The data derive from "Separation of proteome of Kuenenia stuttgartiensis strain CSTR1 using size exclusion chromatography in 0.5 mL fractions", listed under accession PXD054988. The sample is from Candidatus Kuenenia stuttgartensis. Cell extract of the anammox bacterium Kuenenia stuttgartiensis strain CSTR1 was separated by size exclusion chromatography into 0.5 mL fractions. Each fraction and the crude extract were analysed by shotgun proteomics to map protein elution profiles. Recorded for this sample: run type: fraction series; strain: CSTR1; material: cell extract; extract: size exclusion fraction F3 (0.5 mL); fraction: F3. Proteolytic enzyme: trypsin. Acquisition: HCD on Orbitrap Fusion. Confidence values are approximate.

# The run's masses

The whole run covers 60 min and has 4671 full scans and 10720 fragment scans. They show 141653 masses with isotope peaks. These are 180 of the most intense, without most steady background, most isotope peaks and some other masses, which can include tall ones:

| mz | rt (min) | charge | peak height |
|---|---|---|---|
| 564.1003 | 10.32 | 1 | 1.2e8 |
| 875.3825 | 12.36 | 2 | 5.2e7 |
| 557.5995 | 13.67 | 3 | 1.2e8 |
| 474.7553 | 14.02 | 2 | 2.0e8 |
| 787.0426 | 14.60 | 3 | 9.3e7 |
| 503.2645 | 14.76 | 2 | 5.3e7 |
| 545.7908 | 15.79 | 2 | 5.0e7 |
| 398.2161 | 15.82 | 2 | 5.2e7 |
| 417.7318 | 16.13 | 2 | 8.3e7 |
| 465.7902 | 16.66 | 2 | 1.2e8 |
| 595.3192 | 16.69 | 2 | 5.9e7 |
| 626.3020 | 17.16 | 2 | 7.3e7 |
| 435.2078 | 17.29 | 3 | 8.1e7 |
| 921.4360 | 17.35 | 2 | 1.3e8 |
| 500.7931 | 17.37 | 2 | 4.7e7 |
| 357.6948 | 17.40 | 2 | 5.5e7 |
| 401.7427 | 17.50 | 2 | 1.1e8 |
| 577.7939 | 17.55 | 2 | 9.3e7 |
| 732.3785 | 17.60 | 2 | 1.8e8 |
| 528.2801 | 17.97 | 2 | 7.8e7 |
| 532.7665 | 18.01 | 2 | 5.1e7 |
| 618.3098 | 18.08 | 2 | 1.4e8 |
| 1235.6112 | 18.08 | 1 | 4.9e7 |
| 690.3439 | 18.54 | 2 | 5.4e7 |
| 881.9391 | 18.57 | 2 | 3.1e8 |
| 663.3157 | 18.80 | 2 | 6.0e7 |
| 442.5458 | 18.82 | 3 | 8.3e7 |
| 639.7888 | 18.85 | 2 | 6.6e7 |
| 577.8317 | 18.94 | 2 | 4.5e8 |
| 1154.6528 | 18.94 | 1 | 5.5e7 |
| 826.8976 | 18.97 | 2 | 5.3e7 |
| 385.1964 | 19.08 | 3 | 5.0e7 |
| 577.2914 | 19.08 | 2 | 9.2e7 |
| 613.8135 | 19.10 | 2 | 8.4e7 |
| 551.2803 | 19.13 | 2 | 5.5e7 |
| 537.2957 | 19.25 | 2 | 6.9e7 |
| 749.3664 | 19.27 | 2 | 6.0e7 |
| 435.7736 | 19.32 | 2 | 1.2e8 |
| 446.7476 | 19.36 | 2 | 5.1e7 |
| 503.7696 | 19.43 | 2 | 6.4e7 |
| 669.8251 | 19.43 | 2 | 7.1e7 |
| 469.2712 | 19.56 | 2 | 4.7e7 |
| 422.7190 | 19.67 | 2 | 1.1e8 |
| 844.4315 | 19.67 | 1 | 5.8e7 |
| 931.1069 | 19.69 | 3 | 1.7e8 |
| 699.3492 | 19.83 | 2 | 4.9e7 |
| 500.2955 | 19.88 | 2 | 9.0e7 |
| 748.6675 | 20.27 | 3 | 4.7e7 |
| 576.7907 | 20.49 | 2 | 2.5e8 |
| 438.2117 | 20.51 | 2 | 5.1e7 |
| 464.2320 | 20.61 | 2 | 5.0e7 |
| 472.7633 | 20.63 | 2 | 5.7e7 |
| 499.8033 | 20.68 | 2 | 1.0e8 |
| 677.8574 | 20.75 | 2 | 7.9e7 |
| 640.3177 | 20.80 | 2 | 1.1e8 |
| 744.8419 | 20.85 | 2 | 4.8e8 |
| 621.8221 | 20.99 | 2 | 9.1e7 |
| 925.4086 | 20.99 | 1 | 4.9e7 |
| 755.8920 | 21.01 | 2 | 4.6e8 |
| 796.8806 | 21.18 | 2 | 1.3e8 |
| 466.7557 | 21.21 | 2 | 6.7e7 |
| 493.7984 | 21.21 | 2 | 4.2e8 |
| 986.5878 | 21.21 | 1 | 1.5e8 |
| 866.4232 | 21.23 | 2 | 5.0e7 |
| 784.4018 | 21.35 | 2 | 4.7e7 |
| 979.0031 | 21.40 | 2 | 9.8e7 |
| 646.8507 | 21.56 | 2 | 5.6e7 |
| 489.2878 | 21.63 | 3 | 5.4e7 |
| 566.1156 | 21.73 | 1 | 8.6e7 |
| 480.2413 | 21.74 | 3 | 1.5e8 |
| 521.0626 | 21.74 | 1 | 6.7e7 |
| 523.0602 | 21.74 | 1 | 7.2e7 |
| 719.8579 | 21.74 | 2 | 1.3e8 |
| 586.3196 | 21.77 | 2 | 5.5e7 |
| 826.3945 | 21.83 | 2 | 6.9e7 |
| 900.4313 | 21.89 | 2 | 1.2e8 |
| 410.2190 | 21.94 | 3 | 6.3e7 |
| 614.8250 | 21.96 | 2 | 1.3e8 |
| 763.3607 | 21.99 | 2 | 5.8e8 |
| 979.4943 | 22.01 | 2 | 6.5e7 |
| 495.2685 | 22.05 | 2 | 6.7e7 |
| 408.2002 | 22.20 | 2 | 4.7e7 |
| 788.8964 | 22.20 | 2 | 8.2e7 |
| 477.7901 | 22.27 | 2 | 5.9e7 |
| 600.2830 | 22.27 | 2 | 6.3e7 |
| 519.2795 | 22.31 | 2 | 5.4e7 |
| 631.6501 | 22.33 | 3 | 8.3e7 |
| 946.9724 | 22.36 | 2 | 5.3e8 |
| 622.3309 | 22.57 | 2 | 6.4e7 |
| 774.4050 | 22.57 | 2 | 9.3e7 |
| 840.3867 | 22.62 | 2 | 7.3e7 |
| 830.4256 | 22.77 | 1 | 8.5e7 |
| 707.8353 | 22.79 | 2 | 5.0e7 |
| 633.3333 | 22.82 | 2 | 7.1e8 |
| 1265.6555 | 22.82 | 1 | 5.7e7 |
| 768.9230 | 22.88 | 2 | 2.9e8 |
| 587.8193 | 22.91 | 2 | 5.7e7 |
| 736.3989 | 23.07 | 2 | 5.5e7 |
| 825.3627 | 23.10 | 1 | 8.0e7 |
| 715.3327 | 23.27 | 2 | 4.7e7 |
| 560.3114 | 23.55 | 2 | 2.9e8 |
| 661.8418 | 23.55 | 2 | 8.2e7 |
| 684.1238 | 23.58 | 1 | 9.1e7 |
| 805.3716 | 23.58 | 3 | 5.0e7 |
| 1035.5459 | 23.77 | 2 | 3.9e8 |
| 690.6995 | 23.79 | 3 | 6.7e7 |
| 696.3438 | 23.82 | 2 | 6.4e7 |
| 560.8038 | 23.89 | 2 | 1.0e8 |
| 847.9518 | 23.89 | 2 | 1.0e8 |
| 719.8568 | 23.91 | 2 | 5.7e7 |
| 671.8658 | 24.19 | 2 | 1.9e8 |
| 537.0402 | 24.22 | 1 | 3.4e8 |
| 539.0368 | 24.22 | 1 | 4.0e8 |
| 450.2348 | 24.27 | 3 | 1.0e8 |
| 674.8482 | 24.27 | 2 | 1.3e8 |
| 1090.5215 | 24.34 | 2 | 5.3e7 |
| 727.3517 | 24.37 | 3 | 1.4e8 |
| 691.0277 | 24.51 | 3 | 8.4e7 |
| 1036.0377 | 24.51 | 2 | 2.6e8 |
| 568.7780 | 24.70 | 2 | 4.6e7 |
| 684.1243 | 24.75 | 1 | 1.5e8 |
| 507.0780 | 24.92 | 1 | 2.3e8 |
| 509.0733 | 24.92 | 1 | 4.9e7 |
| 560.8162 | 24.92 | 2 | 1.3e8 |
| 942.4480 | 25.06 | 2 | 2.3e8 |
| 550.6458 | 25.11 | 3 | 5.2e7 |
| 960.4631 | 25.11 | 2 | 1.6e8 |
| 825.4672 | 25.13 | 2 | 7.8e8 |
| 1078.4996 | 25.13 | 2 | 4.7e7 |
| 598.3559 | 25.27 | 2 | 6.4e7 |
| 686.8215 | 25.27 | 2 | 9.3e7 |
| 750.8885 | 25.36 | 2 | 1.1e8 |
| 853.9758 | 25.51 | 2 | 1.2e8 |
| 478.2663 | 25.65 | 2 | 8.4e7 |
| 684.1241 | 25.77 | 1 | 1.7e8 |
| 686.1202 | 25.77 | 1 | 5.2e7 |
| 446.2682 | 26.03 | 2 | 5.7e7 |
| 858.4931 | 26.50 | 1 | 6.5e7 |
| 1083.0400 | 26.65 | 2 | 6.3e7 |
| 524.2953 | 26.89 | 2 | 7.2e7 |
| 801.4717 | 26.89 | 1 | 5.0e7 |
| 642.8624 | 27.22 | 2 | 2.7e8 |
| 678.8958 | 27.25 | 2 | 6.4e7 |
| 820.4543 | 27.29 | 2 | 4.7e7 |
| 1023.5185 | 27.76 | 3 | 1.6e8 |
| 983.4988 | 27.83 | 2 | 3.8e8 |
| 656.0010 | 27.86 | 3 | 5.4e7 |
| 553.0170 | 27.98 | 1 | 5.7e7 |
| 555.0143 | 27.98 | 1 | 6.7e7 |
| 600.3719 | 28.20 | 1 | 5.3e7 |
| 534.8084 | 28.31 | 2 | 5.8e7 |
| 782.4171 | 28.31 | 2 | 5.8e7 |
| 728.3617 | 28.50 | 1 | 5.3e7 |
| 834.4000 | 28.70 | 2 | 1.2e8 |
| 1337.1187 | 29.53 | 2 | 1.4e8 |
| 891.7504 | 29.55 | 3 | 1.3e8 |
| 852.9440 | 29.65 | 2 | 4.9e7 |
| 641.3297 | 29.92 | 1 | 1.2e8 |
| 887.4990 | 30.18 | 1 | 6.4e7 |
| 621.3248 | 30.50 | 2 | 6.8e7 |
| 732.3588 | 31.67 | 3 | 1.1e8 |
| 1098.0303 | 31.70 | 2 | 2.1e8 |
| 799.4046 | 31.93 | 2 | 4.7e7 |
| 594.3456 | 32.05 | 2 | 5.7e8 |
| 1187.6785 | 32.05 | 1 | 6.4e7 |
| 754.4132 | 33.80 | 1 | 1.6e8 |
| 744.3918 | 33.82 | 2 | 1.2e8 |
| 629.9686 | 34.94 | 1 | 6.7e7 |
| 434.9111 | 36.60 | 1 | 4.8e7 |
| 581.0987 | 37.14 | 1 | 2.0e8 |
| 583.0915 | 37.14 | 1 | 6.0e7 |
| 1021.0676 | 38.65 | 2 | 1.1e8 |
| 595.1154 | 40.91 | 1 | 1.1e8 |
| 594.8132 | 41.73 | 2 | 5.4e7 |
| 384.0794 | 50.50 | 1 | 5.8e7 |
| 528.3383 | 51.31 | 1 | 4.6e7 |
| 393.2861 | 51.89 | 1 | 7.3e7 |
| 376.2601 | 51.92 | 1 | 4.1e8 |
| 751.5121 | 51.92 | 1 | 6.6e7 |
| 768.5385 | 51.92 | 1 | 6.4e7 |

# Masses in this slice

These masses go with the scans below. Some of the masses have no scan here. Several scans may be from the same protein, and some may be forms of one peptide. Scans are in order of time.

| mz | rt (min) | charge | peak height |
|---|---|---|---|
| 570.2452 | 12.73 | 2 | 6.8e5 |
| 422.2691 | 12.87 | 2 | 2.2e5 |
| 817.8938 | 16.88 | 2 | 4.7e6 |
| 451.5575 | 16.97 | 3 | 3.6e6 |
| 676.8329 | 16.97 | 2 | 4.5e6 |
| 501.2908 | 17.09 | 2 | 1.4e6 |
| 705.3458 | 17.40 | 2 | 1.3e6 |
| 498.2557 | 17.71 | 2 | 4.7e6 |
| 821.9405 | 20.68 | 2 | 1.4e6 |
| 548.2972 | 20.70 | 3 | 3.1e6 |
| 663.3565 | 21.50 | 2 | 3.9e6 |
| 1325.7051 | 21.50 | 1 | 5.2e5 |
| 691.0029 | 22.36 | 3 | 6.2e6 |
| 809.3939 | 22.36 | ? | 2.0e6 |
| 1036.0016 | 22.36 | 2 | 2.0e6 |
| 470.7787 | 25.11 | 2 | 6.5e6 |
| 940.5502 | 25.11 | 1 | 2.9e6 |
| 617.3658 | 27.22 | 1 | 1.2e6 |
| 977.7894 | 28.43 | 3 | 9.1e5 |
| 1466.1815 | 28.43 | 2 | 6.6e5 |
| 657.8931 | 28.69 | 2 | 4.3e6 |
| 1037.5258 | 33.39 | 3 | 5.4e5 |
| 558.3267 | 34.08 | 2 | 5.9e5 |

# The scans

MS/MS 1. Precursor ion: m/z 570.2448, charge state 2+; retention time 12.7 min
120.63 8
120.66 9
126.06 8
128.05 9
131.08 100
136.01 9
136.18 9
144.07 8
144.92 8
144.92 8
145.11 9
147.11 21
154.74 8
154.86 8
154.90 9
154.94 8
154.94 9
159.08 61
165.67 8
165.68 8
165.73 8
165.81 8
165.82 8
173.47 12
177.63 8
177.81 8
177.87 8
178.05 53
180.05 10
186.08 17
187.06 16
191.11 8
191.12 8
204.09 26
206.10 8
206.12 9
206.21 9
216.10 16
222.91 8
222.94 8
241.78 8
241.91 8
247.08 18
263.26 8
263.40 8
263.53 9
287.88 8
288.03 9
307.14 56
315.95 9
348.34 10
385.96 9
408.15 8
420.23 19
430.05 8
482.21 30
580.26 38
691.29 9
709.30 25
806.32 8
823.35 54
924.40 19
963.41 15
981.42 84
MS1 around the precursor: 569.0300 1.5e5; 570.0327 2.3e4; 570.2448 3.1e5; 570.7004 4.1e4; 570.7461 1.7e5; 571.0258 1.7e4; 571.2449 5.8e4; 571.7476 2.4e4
Proposed peptide: SAGTNEC[Carbamidomethyl]LC[Carbamidomethyl]K (0.99)
Source protein: Histidinol dehydrogenase (hisD, A0A6G7GP84, Kuenenia stuttgartiensis)
Ion assignments: 131.08 is a2 | 147.11 is y1 | 159.08 is b2 | 216.10 is b3 | 307.14 is y2 | 420.23 is y3 | 482.21 is y8-H2O^2 | 580.26 is y4 | 691.29 is y5-H2O | 709.30 is y5 | 806.32 is y6-NH3 | 823.35 is y6 | 924.40 is y7 | 963.41 is y8-H2O | 981.42 is y8

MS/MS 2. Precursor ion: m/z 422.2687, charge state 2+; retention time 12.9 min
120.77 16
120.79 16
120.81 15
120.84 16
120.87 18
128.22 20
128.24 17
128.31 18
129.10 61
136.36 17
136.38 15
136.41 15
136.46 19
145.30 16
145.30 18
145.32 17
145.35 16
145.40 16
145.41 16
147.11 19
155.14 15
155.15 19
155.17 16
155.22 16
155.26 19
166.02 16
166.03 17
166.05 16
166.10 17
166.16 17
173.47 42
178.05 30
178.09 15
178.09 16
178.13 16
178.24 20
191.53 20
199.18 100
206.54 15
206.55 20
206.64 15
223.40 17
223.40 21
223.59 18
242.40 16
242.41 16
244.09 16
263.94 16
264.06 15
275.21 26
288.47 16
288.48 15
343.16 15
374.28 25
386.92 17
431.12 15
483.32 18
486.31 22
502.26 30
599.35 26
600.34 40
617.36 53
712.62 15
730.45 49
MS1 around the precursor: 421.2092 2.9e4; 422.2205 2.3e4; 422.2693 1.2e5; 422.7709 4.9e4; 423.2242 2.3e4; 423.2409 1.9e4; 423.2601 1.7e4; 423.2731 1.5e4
Proposed peptide: IIQDVKK (0.85)
Source protein: Histidinol dehydrogenase (hisD, A0A6G7GP84, Kuenenia stuttgartiensis)
Ion assignments: 129.10 is y1-H2O | 147.11 is y1 | 199.18 is a2 | 275.21 is y2 | 343.16 is int(QDV) | 374.28 is y3 | 599.35 is y5-H2O | 600.34 is y5-NH3 | 617.36 is y5 | 730.45 is y6

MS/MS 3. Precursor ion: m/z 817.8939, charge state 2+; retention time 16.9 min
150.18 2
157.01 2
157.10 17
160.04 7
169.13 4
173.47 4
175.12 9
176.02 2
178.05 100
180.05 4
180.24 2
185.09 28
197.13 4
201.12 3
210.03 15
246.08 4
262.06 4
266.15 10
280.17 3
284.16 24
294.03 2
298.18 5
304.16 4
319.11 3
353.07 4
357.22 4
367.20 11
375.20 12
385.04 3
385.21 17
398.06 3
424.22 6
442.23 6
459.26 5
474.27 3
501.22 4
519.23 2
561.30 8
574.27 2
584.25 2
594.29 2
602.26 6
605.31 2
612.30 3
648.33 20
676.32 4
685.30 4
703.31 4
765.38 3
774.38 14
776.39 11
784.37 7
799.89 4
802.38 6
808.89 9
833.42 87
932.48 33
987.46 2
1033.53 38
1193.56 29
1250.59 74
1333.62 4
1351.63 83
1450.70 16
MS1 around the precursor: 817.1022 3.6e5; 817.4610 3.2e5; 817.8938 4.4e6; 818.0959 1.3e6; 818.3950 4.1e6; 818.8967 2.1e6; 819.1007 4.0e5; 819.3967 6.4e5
Proposed peptide: SPVTGC[Carbamidomethyl]TVGQSSVAER (0.99)
Source protein: Ion-translocating oxidoreductase complex subunit B (rnfB, Q1PZD0, Kuenenia stuttgartiensis)
Ion assignments: 157.10 is a2 | 169.13 is int(PV-CO) | 175.12 is y1 | 185.09 is b2 | 197.13 is int(PV) | 201.12 is int(VT) | 266.15 is b3-H2O | 280.17 is int(PVT-H2O) | 284.16 is b3 | 298.18 is int(PVT) | 304.16 is y2 | 319.11 is int(TGC[Carbamidomethyl]) | 357.22 is a4 | 367.20 is b4-H2O | 375.20 is y3 | 385.21 is b4 | 424.22 is b5-H2O | 442.23 is b5 | 474.27 is y4 | 561.30 is y5 | 574.27 is a6 | 584.25 is b6-H2O | 602.26 is b6 | 648.33 is y6 | 676.32 is y13^2 | 685.30 is b7-H2O | 703.31 is b7 | 765.38 is y15-H2O^2 | 774.38 is y15^2 | 776.39 is y7 | 784.37 is b8-H2O | 802.38 is b8 | 808.89 is parent-H2O^2 | 833.42 is y8 | 932.48 is y9 | 987.46 is b10 | 1033.53 is y10 | 1193.56 is y11 | 1250.59 is y12 | 1333.62 is y13-H2O | 1351.63 is y13 | 1450.70 is y14

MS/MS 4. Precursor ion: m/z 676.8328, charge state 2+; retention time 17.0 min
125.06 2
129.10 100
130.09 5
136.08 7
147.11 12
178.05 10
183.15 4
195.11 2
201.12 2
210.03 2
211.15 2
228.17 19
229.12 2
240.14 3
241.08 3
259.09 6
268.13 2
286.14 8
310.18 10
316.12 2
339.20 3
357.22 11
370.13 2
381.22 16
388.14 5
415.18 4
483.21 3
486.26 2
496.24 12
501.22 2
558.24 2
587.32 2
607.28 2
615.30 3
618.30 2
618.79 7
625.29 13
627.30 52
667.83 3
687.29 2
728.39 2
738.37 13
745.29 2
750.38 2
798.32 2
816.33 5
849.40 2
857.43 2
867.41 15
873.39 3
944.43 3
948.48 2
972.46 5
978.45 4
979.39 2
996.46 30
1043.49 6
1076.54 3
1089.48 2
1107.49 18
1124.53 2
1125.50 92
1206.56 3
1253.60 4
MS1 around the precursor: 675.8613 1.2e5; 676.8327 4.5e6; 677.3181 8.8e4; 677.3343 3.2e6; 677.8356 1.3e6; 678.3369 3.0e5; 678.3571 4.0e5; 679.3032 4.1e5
Proposed peptide: VKEEEIEDAYK (0.99)
Source protein: Histidinol dehydrogenase (hisD, A0A6G7GP84, Kuenenia stuttgartiensis)
Ion assignments: 129.10 is y1-H2O | 130.09 is y1-NH3 | 136.08 is Y immonium | 147.11 is y1 | 211.15 is b2-NH3 | 228.17 is b2 | 241.08 is int(EE-H2O) | 259.09 is int(EE) | 310.18 is y2 | 316.12 is int(EDA) | 339.20 is b3-H2O | 357.22 is b3 | 370.13 is int(EEE-H2O) | 381.22 is y3 | 388.14 is int(EEE) | 486.26 is b4 | 496.24 is y4 | 501.22 is int(EEEI) | 607.28 is y5-H2O | 615.30 is b5 | 618.30 is y10-H2O^2 | 618.79 is y10-NH3^2 | 625.29 is y5 | 627.30 is y10^2 | 667.83 is parent-H2O^2 | 728.39 is b6 | 738.37 is y6 | 849.40 is y7-H2O | 857.43 is b7 | 867.41 is y7 | 972.46 is b8 | 978.45 is y8-H2O | 996.46 is y8 | 1043.49 is b9 | 1107.49 is y9-H2O | 1125.50 is y9 | 1206.56 is b10 | 1253.60 is y10

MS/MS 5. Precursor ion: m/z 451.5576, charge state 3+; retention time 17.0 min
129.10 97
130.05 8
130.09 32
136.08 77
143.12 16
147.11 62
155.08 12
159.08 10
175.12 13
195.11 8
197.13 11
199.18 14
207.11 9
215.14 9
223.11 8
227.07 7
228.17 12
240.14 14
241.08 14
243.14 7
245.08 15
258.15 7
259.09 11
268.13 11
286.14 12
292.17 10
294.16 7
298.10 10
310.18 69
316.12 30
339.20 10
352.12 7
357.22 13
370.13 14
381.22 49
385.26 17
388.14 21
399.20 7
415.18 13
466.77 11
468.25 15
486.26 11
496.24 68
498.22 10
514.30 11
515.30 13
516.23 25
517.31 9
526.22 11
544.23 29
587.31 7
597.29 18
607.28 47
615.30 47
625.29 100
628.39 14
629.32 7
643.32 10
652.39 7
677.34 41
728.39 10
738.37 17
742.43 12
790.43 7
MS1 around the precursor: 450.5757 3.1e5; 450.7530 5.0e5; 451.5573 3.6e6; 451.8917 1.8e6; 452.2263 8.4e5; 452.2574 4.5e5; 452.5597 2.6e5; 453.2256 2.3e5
The same neutral mass as scan 4, at another charge and at about the same time. Recurring here: scan 4's b5, b6, y1, y2, y3, y4, y5 and y6.
Proposed peptide: VKEEEIEDAYK (0.99)
Source protein: Histidinol dehydrogenase (hisD, A0A6G7GP84, Kuenenia stuttgartiensis)
Ion assignments: 129.10 is y1-H2O | 130.09 is y1-NH3 | 136.08 is Y immonium | 147.11 is y1 | 215.14 is int(EI-CO) | 227.07 is int(ED-H2O) | 228.17 is b2 | 240.14 is int(KE-H2O) | 241.08 is int(EE-H2O) | 243.14 is int(EI) | 245.08 is int(ED) | 258.15 is int(KE) | 259.09 is int(EE) | 292.17 is y2-H2O | 298.10 is int(EDA-H2O) | 310.18 is y2 | 316.12 is int(EDA) | 339.20 is b3-H2O | 357.22 is b3 | 370.13 is int(EEE-H2O) | 381.22 is y3 | 388.14 is int(EEE) | 468.25 is b4-H2O | 486.26 is b4 | 496.24 is y4 | 516.23 is int(KEEE) | 587.31 is a5 | 597.29 is b5-H2O | 607.28 is y5-H2O | 615.30 is b5 | 625.29 is y5 | 728.39 is b6 | 738.37 is y6

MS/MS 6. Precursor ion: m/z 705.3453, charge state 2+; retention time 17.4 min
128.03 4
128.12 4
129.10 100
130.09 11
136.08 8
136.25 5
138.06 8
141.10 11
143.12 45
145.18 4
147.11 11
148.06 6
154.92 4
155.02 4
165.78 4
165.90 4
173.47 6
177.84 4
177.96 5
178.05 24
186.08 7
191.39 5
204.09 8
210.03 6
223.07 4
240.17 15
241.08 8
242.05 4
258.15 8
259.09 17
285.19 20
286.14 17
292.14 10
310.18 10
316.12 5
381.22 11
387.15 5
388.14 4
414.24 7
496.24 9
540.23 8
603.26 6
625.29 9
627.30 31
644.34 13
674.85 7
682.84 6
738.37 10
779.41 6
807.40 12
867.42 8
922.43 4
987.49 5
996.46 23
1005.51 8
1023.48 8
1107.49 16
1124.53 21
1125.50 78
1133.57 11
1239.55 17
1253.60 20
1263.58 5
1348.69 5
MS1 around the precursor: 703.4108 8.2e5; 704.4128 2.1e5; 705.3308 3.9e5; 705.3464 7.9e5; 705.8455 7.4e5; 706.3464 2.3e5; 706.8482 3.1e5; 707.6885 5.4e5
Against scan 4, the neutral mass is about 57.02 Da heavier. Shared peaks include that scan's y4, y5, y6, y7, y8, y9, y10 and y10^2. Moved by the same mass: scan 4's b2 to 285.19, b3 to 414.24, b10 to 1263.58.
Proposed peptide: [Carbamidomethyl]-VKEEEIEDAYK (0.85)
Source protein: Histidinol dehydrogenase (hisD, A0A6G7GP84, Kuenenia stuttgartiensis)
Ion assignments: 129.10 is a1 | 130.09 is y1-NH3 | 136.08 is Y immonium | 147.11 is y1 | 241.08 is int(EE-H2O) | 258.15 is int(KE) | 259.09 is int(EE) | 285.19 is b2 | 310.18 is y2 | 316.12 is int(EDA) | 381.22 is y3 | 388.14 is int(EEE) | 414.24 is b3 | 496.24 is y4 | 625.29 is y5 | 627.30 is y10^2 | 738.37 is y6 | 867.42 is y7 | 996.46 is y8 | 1107.49 is y9-H2O | 1125.50 is y9 | 1253.60 is y10 | 1263.58 is b10

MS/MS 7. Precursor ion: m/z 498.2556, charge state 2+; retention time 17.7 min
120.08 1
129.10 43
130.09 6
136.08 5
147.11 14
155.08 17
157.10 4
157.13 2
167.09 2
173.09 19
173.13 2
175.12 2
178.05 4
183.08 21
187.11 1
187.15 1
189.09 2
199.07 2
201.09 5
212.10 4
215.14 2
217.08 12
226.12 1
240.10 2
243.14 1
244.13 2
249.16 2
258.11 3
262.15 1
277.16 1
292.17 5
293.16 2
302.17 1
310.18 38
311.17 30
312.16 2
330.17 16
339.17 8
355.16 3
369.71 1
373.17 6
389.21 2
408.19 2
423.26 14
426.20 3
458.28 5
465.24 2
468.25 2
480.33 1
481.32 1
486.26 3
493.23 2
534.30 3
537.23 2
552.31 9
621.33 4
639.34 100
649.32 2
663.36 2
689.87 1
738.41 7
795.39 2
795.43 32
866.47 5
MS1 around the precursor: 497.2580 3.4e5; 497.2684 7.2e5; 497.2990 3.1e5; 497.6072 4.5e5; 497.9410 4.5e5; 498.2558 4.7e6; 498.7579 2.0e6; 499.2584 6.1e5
Proposed peptide: EAGVSEIYK (0.99)
Source protein: Histidinol dehydrogenase (hisD, A0A6G7GP84, Kuenenia stuttgartiensis)
Ion assignments: 129.10 is y1-H2O | 130.09 is y1-NH3 | 136.08 is Y immonium | 147.11 is y1 | 157.10 is int(GV) | 173.09 is a2 | 183.08 is b2-H2O | 187.11 is int(VS) | 189.09 is int(SE-CO) | 199.07 is int(SE-H2O) | 201.09 is b2 | 215.14 is int(EI-CO) | 217.08 is int(SE) | 226.12 is int(GVS-H2O) | 240.10 is b3-H2O | 243.14 is int(EI) | 244.13 is int(GVS) | 249.16 is int(IY-CO) | 258.11 is b3 | 277.16 is int(IY) | 292.17 is y2-H2O | 310.18 is y2 | 312.16 is int(SEI-H2O) | 330.17 is int(SEI) | 339.17 is b4-H2O | 369.71 is y6^2 | 373.17 is int(GVSE) | 389.21 is y7-H2O^2 | 423.26 is y3 | 426.20 is b5-H2O | 493.23 is int(SEIY) | 534.30 is y4-H2O | 552.31 is y4 | 621.33 is y5-H2O | 639.34 is y5 | 738.41 is y6 | 795.43 is y7 | 866.47 is y8

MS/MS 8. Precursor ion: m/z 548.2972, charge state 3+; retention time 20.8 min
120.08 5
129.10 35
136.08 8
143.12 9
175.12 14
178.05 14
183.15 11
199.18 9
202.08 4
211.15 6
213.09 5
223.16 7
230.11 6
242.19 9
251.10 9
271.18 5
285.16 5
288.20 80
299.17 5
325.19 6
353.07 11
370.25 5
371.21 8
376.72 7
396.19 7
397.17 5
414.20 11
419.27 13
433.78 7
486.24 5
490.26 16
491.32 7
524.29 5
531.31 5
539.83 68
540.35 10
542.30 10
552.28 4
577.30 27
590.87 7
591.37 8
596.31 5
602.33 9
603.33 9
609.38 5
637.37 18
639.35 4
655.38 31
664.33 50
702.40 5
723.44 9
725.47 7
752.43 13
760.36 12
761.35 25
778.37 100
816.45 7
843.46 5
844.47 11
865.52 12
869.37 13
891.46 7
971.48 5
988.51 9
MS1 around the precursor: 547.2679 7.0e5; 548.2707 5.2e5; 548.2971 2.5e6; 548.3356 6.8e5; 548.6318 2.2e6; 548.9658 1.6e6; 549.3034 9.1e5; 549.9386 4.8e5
Proposed peptide: IKQGLDPLNSSSDIR (0.99)
Source protein: Histidinol dehydrogenase (hisD, A0A6G7GP84, Kuenenia stuttgartiensis)
Ion assignments: 175.12 is y1 | 183.15 is int(PL-CO) | 202.08 is int(NS) | 211.15 is int(PL) | 213.09 is int(DP) | 242.19 is b2 | 271.18 is y2-NH3 | 288.20 is y2 | 299.17 is int(QGL) | 325.19 is int(PLN) | 370.25 is b3 | 376.72 is b7^2 | 414.20 is int(QGLD) | 486.24 is y9-NH3^2 | 490.26 is y4 | 540.35 is b5 | 542.30 is parent-H2O^3 | 577.30 is y5 | 637.37 is b6-H2O | 655.38 is b6 | 664.33 is y6 | 752.43 is b7 | 760.36 is y7-H2O | 761.35 is y7-NH3 | 778.37 is y7 | 865.52 is b8 | 891.46 is y8 | 971.48 is y9-NH3 | 988.51 is y9

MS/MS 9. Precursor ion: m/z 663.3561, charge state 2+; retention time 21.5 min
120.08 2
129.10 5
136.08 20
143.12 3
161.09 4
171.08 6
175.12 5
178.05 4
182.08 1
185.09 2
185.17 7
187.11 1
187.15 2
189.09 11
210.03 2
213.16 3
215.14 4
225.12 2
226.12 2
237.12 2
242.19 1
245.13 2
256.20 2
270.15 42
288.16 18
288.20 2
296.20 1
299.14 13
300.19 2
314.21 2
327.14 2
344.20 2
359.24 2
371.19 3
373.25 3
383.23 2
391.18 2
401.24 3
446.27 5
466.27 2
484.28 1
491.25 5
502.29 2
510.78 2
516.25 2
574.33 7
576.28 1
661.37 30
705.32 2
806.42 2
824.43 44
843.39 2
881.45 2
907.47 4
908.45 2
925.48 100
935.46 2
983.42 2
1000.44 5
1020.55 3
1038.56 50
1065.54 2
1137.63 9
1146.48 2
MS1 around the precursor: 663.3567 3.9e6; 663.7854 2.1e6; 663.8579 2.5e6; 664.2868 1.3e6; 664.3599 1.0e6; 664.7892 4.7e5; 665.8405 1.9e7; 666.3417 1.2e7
Proposed peptide: TSVITYSQSALR (0.99)
Source protein: Histidinol dehydrogenase (hisD, A0A6G7GP84, Kuenenia stuttgartiensis)
Ion assignments: 136.08 is Y immonium | 161.09 is a2 | 171.08 is b2-H2O | 175.12 is y1 | 185.17 is int(VI-CO) | 187.11 is int(SV) | 187.15 is int(IT-CO) | 189.09 is b2 | 213.16 is int(VI) | 215.14 is int(IT) | 270.15 is b3-H2O | 288.16 is b3 | 288.20 is y2 | 296.20 is int(VIT-H2O) | 300.19 is int(SVI) | 314.21 is int(VIT) | 359.24 is y3 | 373.25 is a4 | 383.23 is b4-H2O | 401.24 is b4 | 446.27 is y4 | 484.28 is b5-H2O | 502.29 is b5 | 510.78 is y9-H2O^2 | 574.33 is y5 | 661.37 is y6 | 806.42 is y7-H2O | 824.43 is y7 | 907.47 is y8-H2O | 908.45 is y8-NH3 | 925.48 is y8 | 1020.55 is y9-H2O | 1038.56 is y9 | 1137.63 is y10

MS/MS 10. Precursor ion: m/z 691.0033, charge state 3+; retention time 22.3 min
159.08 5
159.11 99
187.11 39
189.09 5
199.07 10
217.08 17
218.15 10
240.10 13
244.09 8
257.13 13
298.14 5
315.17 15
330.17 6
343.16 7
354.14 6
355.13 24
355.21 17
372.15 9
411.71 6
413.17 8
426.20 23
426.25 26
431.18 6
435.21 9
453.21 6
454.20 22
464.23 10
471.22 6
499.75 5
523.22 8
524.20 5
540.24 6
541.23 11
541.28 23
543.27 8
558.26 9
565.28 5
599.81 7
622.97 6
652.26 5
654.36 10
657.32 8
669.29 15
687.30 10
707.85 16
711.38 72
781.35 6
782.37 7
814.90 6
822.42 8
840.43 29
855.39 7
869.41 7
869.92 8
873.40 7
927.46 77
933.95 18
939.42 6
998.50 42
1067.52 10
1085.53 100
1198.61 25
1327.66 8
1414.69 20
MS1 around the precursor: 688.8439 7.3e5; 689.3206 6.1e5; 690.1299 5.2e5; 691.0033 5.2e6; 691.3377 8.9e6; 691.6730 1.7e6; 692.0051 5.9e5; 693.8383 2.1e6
Proposed peptide: SVQQDVSEISASEGLDAHAK (0.99)
Source protein: Histidinol dehydrogenase (hisD, A0A6G7GP84, Kuenenia stuttgartiensis)
Ion assignments: 159.08 is int(SA) | 159.11 is a2 | 187.11 is b2 | 189.09 is int(SE-CO) | 199.07 is int(SE-H2O) | 217.08 is int(SE) | 218.15 is y2 | 244.09 is int(QD) | 257.13 is int(QQ) | 298.14 is b3-NH3 | 315.17 is b3 | 330.17 is int(SEI) | 343.16 is int(QDV) | 355.21 is y3 | 372.15 is int(QQD) | 411.71 is y8-H2O^2 | 426.20 is b4-NH3 | 426.25 is y4 | 431.18 is int(DVSE) | 464.23 is y9^2 | 471.22 is int(VQQD) | 499.75 is y10^2 | 540.24 is b5-H2O | 541.23 is b5-NH3 | 541.28 is y5 | 543.27 is y11^2 | 558.26 is b5 | 599.81 is y12^2 | 654.36 is y6 | 657.32 is b6 | 707.85 is y14^2 | 711.38 is y7 | 814.90 is y16^2 | 822.42 is y8-H2O | 840.43 is y8 | 855.39 is b8-H2O | 869.92 is y17-H2O^2 | 873.40 is b8 | 927.46 is y9 | 933.95 is y18-H2O^2 | 998.50 is y10 | 1067.52 is y11-H2O | 1085.53 is y11 | 1198.61 is y12 | 1327.66 is y13 | 1414.69 is y14

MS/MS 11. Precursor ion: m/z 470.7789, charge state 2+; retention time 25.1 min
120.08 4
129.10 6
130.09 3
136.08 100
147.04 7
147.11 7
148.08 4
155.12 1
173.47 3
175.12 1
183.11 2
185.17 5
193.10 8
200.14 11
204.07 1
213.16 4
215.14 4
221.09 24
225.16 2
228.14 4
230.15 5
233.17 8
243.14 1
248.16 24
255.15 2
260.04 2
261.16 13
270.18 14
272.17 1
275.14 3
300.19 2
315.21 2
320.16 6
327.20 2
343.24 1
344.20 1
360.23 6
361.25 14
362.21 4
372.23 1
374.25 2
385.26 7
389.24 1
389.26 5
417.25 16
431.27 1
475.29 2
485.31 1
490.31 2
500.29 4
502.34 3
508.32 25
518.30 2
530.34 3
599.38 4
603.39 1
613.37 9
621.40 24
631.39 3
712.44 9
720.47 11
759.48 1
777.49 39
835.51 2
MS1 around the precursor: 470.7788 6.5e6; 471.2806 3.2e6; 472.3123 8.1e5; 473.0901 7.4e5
Proposed peptide: YGVIFITK (0.99)
Source protein: Histidinol dehydrogenase (hisD, A0A6G7GP84, Kuenenia stuttgartiensis)
Ion assignments: 120.08 is F immonium | 129.10 is y1-H2O | 130.09 is y1-NH3 | 136.08 is Y immonium | 147.11 is y1 | 185.17 is int(VI-CO) | 193.10 is a2 | 213.16 is int(VI) | 215.14 is int(IT) | 221.09 is b2 | 230.15 is y2-H2O | 233.17 is int(IF-CO) | 248.16 is y2 | 261.16 is int(IF) | 270.18 is int(GVI) | 320.16 is b3 | 343.24 is y3-H2O | 344.20 is int(FIT-H2O) | 360.23 is int(VIF) | 361.25 is y3 | 362.21 is int(FIT) | 374.25 is int(IFI) | 417.25 is int(GVIF) | 475.29 is int(IFIT) | 490.31 is y4-H2O | 508.32 is y4 | 603.39 is y5-H2O | 621.40 is y5 | 720.47 is y6 | 759.48 is y7-H2O | 777.49 is y7

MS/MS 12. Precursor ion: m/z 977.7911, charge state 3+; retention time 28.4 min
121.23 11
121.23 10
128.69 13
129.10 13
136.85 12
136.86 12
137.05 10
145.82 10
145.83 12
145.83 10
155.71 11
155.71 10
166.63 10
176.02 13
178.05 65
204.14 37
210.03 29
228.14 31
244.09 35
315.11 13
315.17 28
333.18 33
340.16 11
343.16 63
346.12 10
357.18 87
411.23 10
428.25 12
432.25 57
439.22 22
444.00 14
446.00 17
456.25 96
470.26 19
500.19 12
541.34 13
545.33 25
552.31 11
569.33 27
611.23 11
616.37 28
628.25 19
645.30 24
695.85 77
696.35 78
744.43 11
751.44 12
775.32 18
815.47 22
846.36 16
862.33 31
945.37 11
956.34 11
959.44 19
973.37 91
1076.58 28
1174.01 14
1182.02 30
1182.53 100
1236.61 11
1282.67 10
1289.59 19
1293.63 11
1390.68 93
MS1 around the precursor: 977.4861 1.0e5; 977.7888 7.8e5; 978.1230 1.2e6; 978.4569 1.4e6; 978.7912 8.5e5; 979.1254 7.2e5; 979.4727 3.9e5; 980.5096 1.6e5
Proposed peptide: INEVLPGANC[Carbamidomethyl]GAC[Carbamidomethyl]GQPGC[Carbamidomethyl]GGFAQAIVEGK (0.99)
Source protein: Ion-translocating oxidoreductase complex subunit B (rnfB, Q1PZD0, Kuenenia stuttgartiensis)
Ion assignments: 129.10 is y1-H2O | 204.14 is y2 | 228.14 is b2 | 244.09 is int(NE) | 315.11 is int(PGC[Carbamidomethyl]) | 315.17 is y3-H2O | 333.18 is y3 | 340.16 is int(PGAN) | 343.16 is int(NEV) | 346.12 is int(ANC[Carbamidomethyl]) | 357.18 is b3 | 428.25 is a4 | 432.25 is y4 | 439.22 is b4-NH3 | 456.25 is b4 | 500.19 is int(PGANC[Carbamidomethyl]) | 541.34 is a5 | 545.33 is y5 | 552.31 is b5-NH3 | 569.33 is b5 | 616.37 is y6 | 695.85 is y14^2 | 696.35 is y14^2 iso1 | 744.43 is y7 | 815.47 is y8 | 1076.58 is y11 | 1182.02 is y24^2 | 1236.61 is y12 | 1293.63 is y13 | 1390.68 is y14

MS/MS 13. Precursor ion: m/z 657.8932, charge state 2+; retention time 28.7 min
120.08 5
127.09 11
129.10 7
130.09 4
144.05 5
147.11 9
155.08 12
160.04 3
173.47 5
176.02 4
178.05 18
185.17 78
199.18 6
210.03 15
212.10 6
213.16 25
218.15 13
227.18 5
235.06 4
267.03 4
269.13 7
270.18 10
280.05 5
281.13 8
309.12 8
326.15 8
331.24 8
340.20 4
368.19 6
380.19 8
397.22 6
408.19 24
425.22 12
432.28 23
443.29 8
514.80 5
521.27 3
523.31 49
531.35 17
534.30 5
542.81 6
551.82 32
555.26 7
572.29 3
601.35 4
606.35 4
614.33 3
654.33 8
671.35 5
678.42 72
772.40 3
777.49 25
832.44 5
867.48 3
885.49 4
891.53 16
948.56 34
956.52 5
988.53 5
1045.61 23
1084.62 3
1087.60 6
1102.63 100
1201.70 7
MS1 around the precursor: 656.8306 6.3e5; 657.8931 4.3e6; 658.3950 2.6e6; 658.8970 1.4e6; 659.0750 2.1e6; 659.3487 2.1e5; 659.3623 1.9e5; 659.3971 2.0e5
Proposed peptide: IVGPGNVFVTLAK (0.99)
Source protein: Histidinol dehydrogenase (hisD, A0A6G7GP84, Kuenenia stuttgartiensis)
Ion assignments: 120.08 is F immonium | 127.09 is int(GP-CO) | 129.10 is y1-H2O | 130.09 is y1-NH3 | 147.11 is y1 | 155.08 is int(GP) | 185.17 is a2 | 212.10 is int(GPG) | 213.16 is b2 | 218.15 is y2 | 269.13 is int(PGN) | 270.18 is b3 | 326.15 is int(GPGN) | 331.24 is y3 | 368.19 is int(PGNV) | 432.28 is y4 | 514.80 is y10-NH3^2 | 521.27 is b6-NH3 | 523.31 is y10^2 | 531.35 is y5 | 542.81 is y11-H2O^2 | 551.82 is y11^2 | 601.35 is y12^2 | 614.33 is int(PGNVFV) | 678.42 is y6 | 777.49 is y7 | 891.53 is y8 | 948.56 is y9 | 1045.61 is y10 | 1084.62 is y11-H2O | 1102.63 is y11 | 1201.70 is y12

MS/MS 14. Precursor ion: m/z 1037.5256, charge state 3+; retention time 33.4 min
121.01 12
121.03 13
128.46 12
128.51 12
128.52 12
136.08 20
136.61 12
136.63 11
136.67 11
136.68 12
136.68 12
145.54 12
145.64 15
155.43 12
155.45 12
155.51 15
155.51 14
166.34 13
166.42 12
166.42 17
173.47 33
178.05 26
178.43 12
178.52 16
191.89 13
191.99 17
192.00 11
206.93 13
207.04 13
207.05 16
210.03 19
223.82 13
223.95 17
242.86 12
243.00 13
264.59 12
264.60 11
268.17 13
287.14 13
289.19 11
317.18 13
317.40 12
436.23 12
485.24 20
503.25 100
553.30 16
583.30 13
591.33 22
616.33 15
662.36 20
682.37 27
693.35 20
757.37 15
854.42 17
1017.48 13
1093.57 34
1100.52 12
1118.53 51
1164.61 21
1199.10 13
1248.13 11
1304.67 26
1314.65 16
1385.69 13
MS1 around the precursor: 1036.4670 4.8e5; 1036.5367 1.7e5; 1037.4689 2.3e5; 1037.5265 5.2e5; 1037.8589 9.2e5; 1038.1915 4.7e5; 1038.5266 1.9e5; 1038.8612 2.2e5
Proposed peptide: HAGAVFVGDYTPVALGDYIAGPSHVLPTGGTA (0.90)
Source protein: Histidinol dehydrogenase (hisD, A0A6G7GP84, Kuenenia stuttgartiensis)
Ion assignments: 136.08 is Y immonium | 268.17 is int(PVA) | 287.14 is y4-H2O | 436.23 is b5 | 485.24 is y6-H2O | 503.25 is y6 | 553.30 is int(PVALGD) | 583.30 is b6 | 616.33 is y7 | 682.37 is b7 | 693.35 is b14^2 | 854.42 is b9 | 1017.48 is b10 | 1093.57 is y12 | 1100.52 is b11-H2O | 1118.53 is b11 | 1164.61 is y13 | 1248.13 is b25^2 | 1304.67 is b26^2 | 1314.65 is b13 | 1385.69 is b14

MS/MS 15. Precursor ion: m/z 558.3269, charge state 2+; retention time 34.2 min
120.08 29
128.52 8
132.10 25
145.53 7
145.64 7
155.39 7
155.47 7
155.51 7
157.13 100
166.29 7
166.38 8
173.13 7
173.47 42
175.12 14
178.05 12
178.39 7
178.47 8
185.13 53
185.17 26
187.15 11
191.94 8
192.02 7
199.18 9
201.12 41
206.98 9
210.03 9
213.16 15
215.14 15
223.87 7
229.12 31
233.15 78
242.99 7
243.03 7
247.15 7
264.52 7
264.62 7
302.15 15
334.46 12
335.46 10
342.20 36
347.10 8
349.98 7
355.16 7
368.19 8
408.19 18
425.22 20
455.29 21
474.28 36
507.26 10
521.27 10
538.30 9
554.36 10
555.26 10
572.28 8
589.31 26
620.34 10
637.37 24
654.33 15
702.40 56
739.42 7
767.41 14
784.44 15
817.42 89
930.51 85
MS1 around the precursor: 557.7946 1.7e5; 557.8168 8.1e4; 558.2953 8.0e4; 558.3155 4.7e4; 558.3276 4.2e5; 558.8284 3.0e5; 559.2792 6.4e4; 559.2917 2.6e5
Against scan 13, the neutral mass is about 199.13 Da lighter. Recurring here: scan 13's b2. Moved by the same mass: scan 13's y3 to 132.10 (y1 here), y4 to 233.15 (y2 here).
Proposed peptide: IVGPGNVFVTL (0.99)
Source protein: Histidinol dehydrogenase (hisD, A0A6G7GP84, Kuenenia stuttgartiensis)
Ion assignments: 120.08 is F immonium | 132.10 is y1 | 185.17 is a2 | 213.16 is b2 | 215.14 is y2-H2O | 233.15 is y2 | 368.19 is int(PGNV) | 521.27 is b6-NH3 | 538.30 is b6 | 620.34 is b7-NH3 | 637.37 is b7 | 767.41 is b8-NH3 | 784.44 is b8

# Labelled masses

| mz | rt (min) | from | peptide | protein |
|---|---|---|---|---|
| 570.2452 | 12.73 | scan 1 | SAGTNEC[Carbamidomethyl]LC[Carbamidomethyl]K | hisD |
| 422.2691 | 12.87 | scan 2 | IIQDVKK | hisD |
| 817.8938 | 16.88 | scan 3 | SPVTGC[Carbamidomethyl]TVGQSSVAER | rnfB |
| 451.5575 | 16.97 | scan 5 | VKEEEIEDAYK | hisD |
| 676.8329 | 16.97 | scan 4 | VKEEEIEDAYK | hisD |
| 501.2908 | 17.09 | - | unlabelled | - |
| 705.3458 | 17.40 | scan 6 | [Carbamidomethyl]-VKEEEIEDAYK | hisD |
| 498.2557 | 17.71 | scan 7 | EAGVSEIYK | hisD |
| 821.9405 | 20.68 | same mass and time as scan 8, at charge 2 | IKQGLDPLNSSSDIR | hisD |
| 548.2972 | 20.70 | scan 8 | IKQGLDPLNSSSDIR | hisD |
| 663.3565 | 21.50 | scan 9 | TSVITYSQSALR | hisD |
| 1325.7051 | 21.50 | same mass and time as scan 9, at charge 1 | TSVITYSQSALR | hisD |
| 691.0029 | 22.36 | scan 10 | SVQQDVSEISASEGLDAHAK | hisD |
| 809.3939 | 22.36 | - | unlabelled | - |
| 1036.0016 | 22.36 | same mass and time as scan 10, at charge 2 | SVQQDVSEISASEGLDAHAK | hisD |
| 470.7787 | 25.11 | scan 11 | YGVIFITK | hisD |
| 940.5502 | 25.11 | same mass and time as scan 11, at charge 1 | YGVIFITK | hisD |
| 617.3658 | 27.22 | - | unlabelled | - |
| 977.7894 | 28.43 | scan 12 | INEVLPGANC[Carbamidomethyl]GAC[Carbamidomethyl]GQPGC[Carbamidomethyl]GGFAQAIVEGK | rnfB |
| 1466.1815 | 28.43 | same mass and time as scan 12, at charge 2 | INEVLPGANC[Carbamidomethyl]GAC[Carbamidomethyl]GQPGC[Carbamidomethyl]GGFAQAIVEGK | rnfB |
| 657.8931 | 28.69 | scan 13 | IVGPGNVFVTLAK | hisD |
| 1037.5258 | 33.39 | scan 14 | HAGAVFVGDYTPVALGDYIAGPSHVLPTGGTA | hisD |
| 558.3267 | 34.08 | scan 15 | IVGPGNVFVTL | hisD |

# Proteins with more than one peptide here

- Scans 1, 2, 4, 5, 6, 7, 8, 9, 10, 11, 13, 14 and 15: 11 peptides of Histidinol dehydrogenase (hisD, A0A6G7GP84, Kuenenia stuttgartiensis). These scans cover residues 19-33, 39-45, 70-80, 181-189, 212-224, 297-314, 347-378 and 393-424 of its 440 residues.
- Scans 3 and 12: 2 peptides of Ion-translocating oxidoreductase complex subunit B (rnfB, Q1PZD0, Kuenenia stuttgartiensis). These scans cover residues 40-84 of its 274 residues.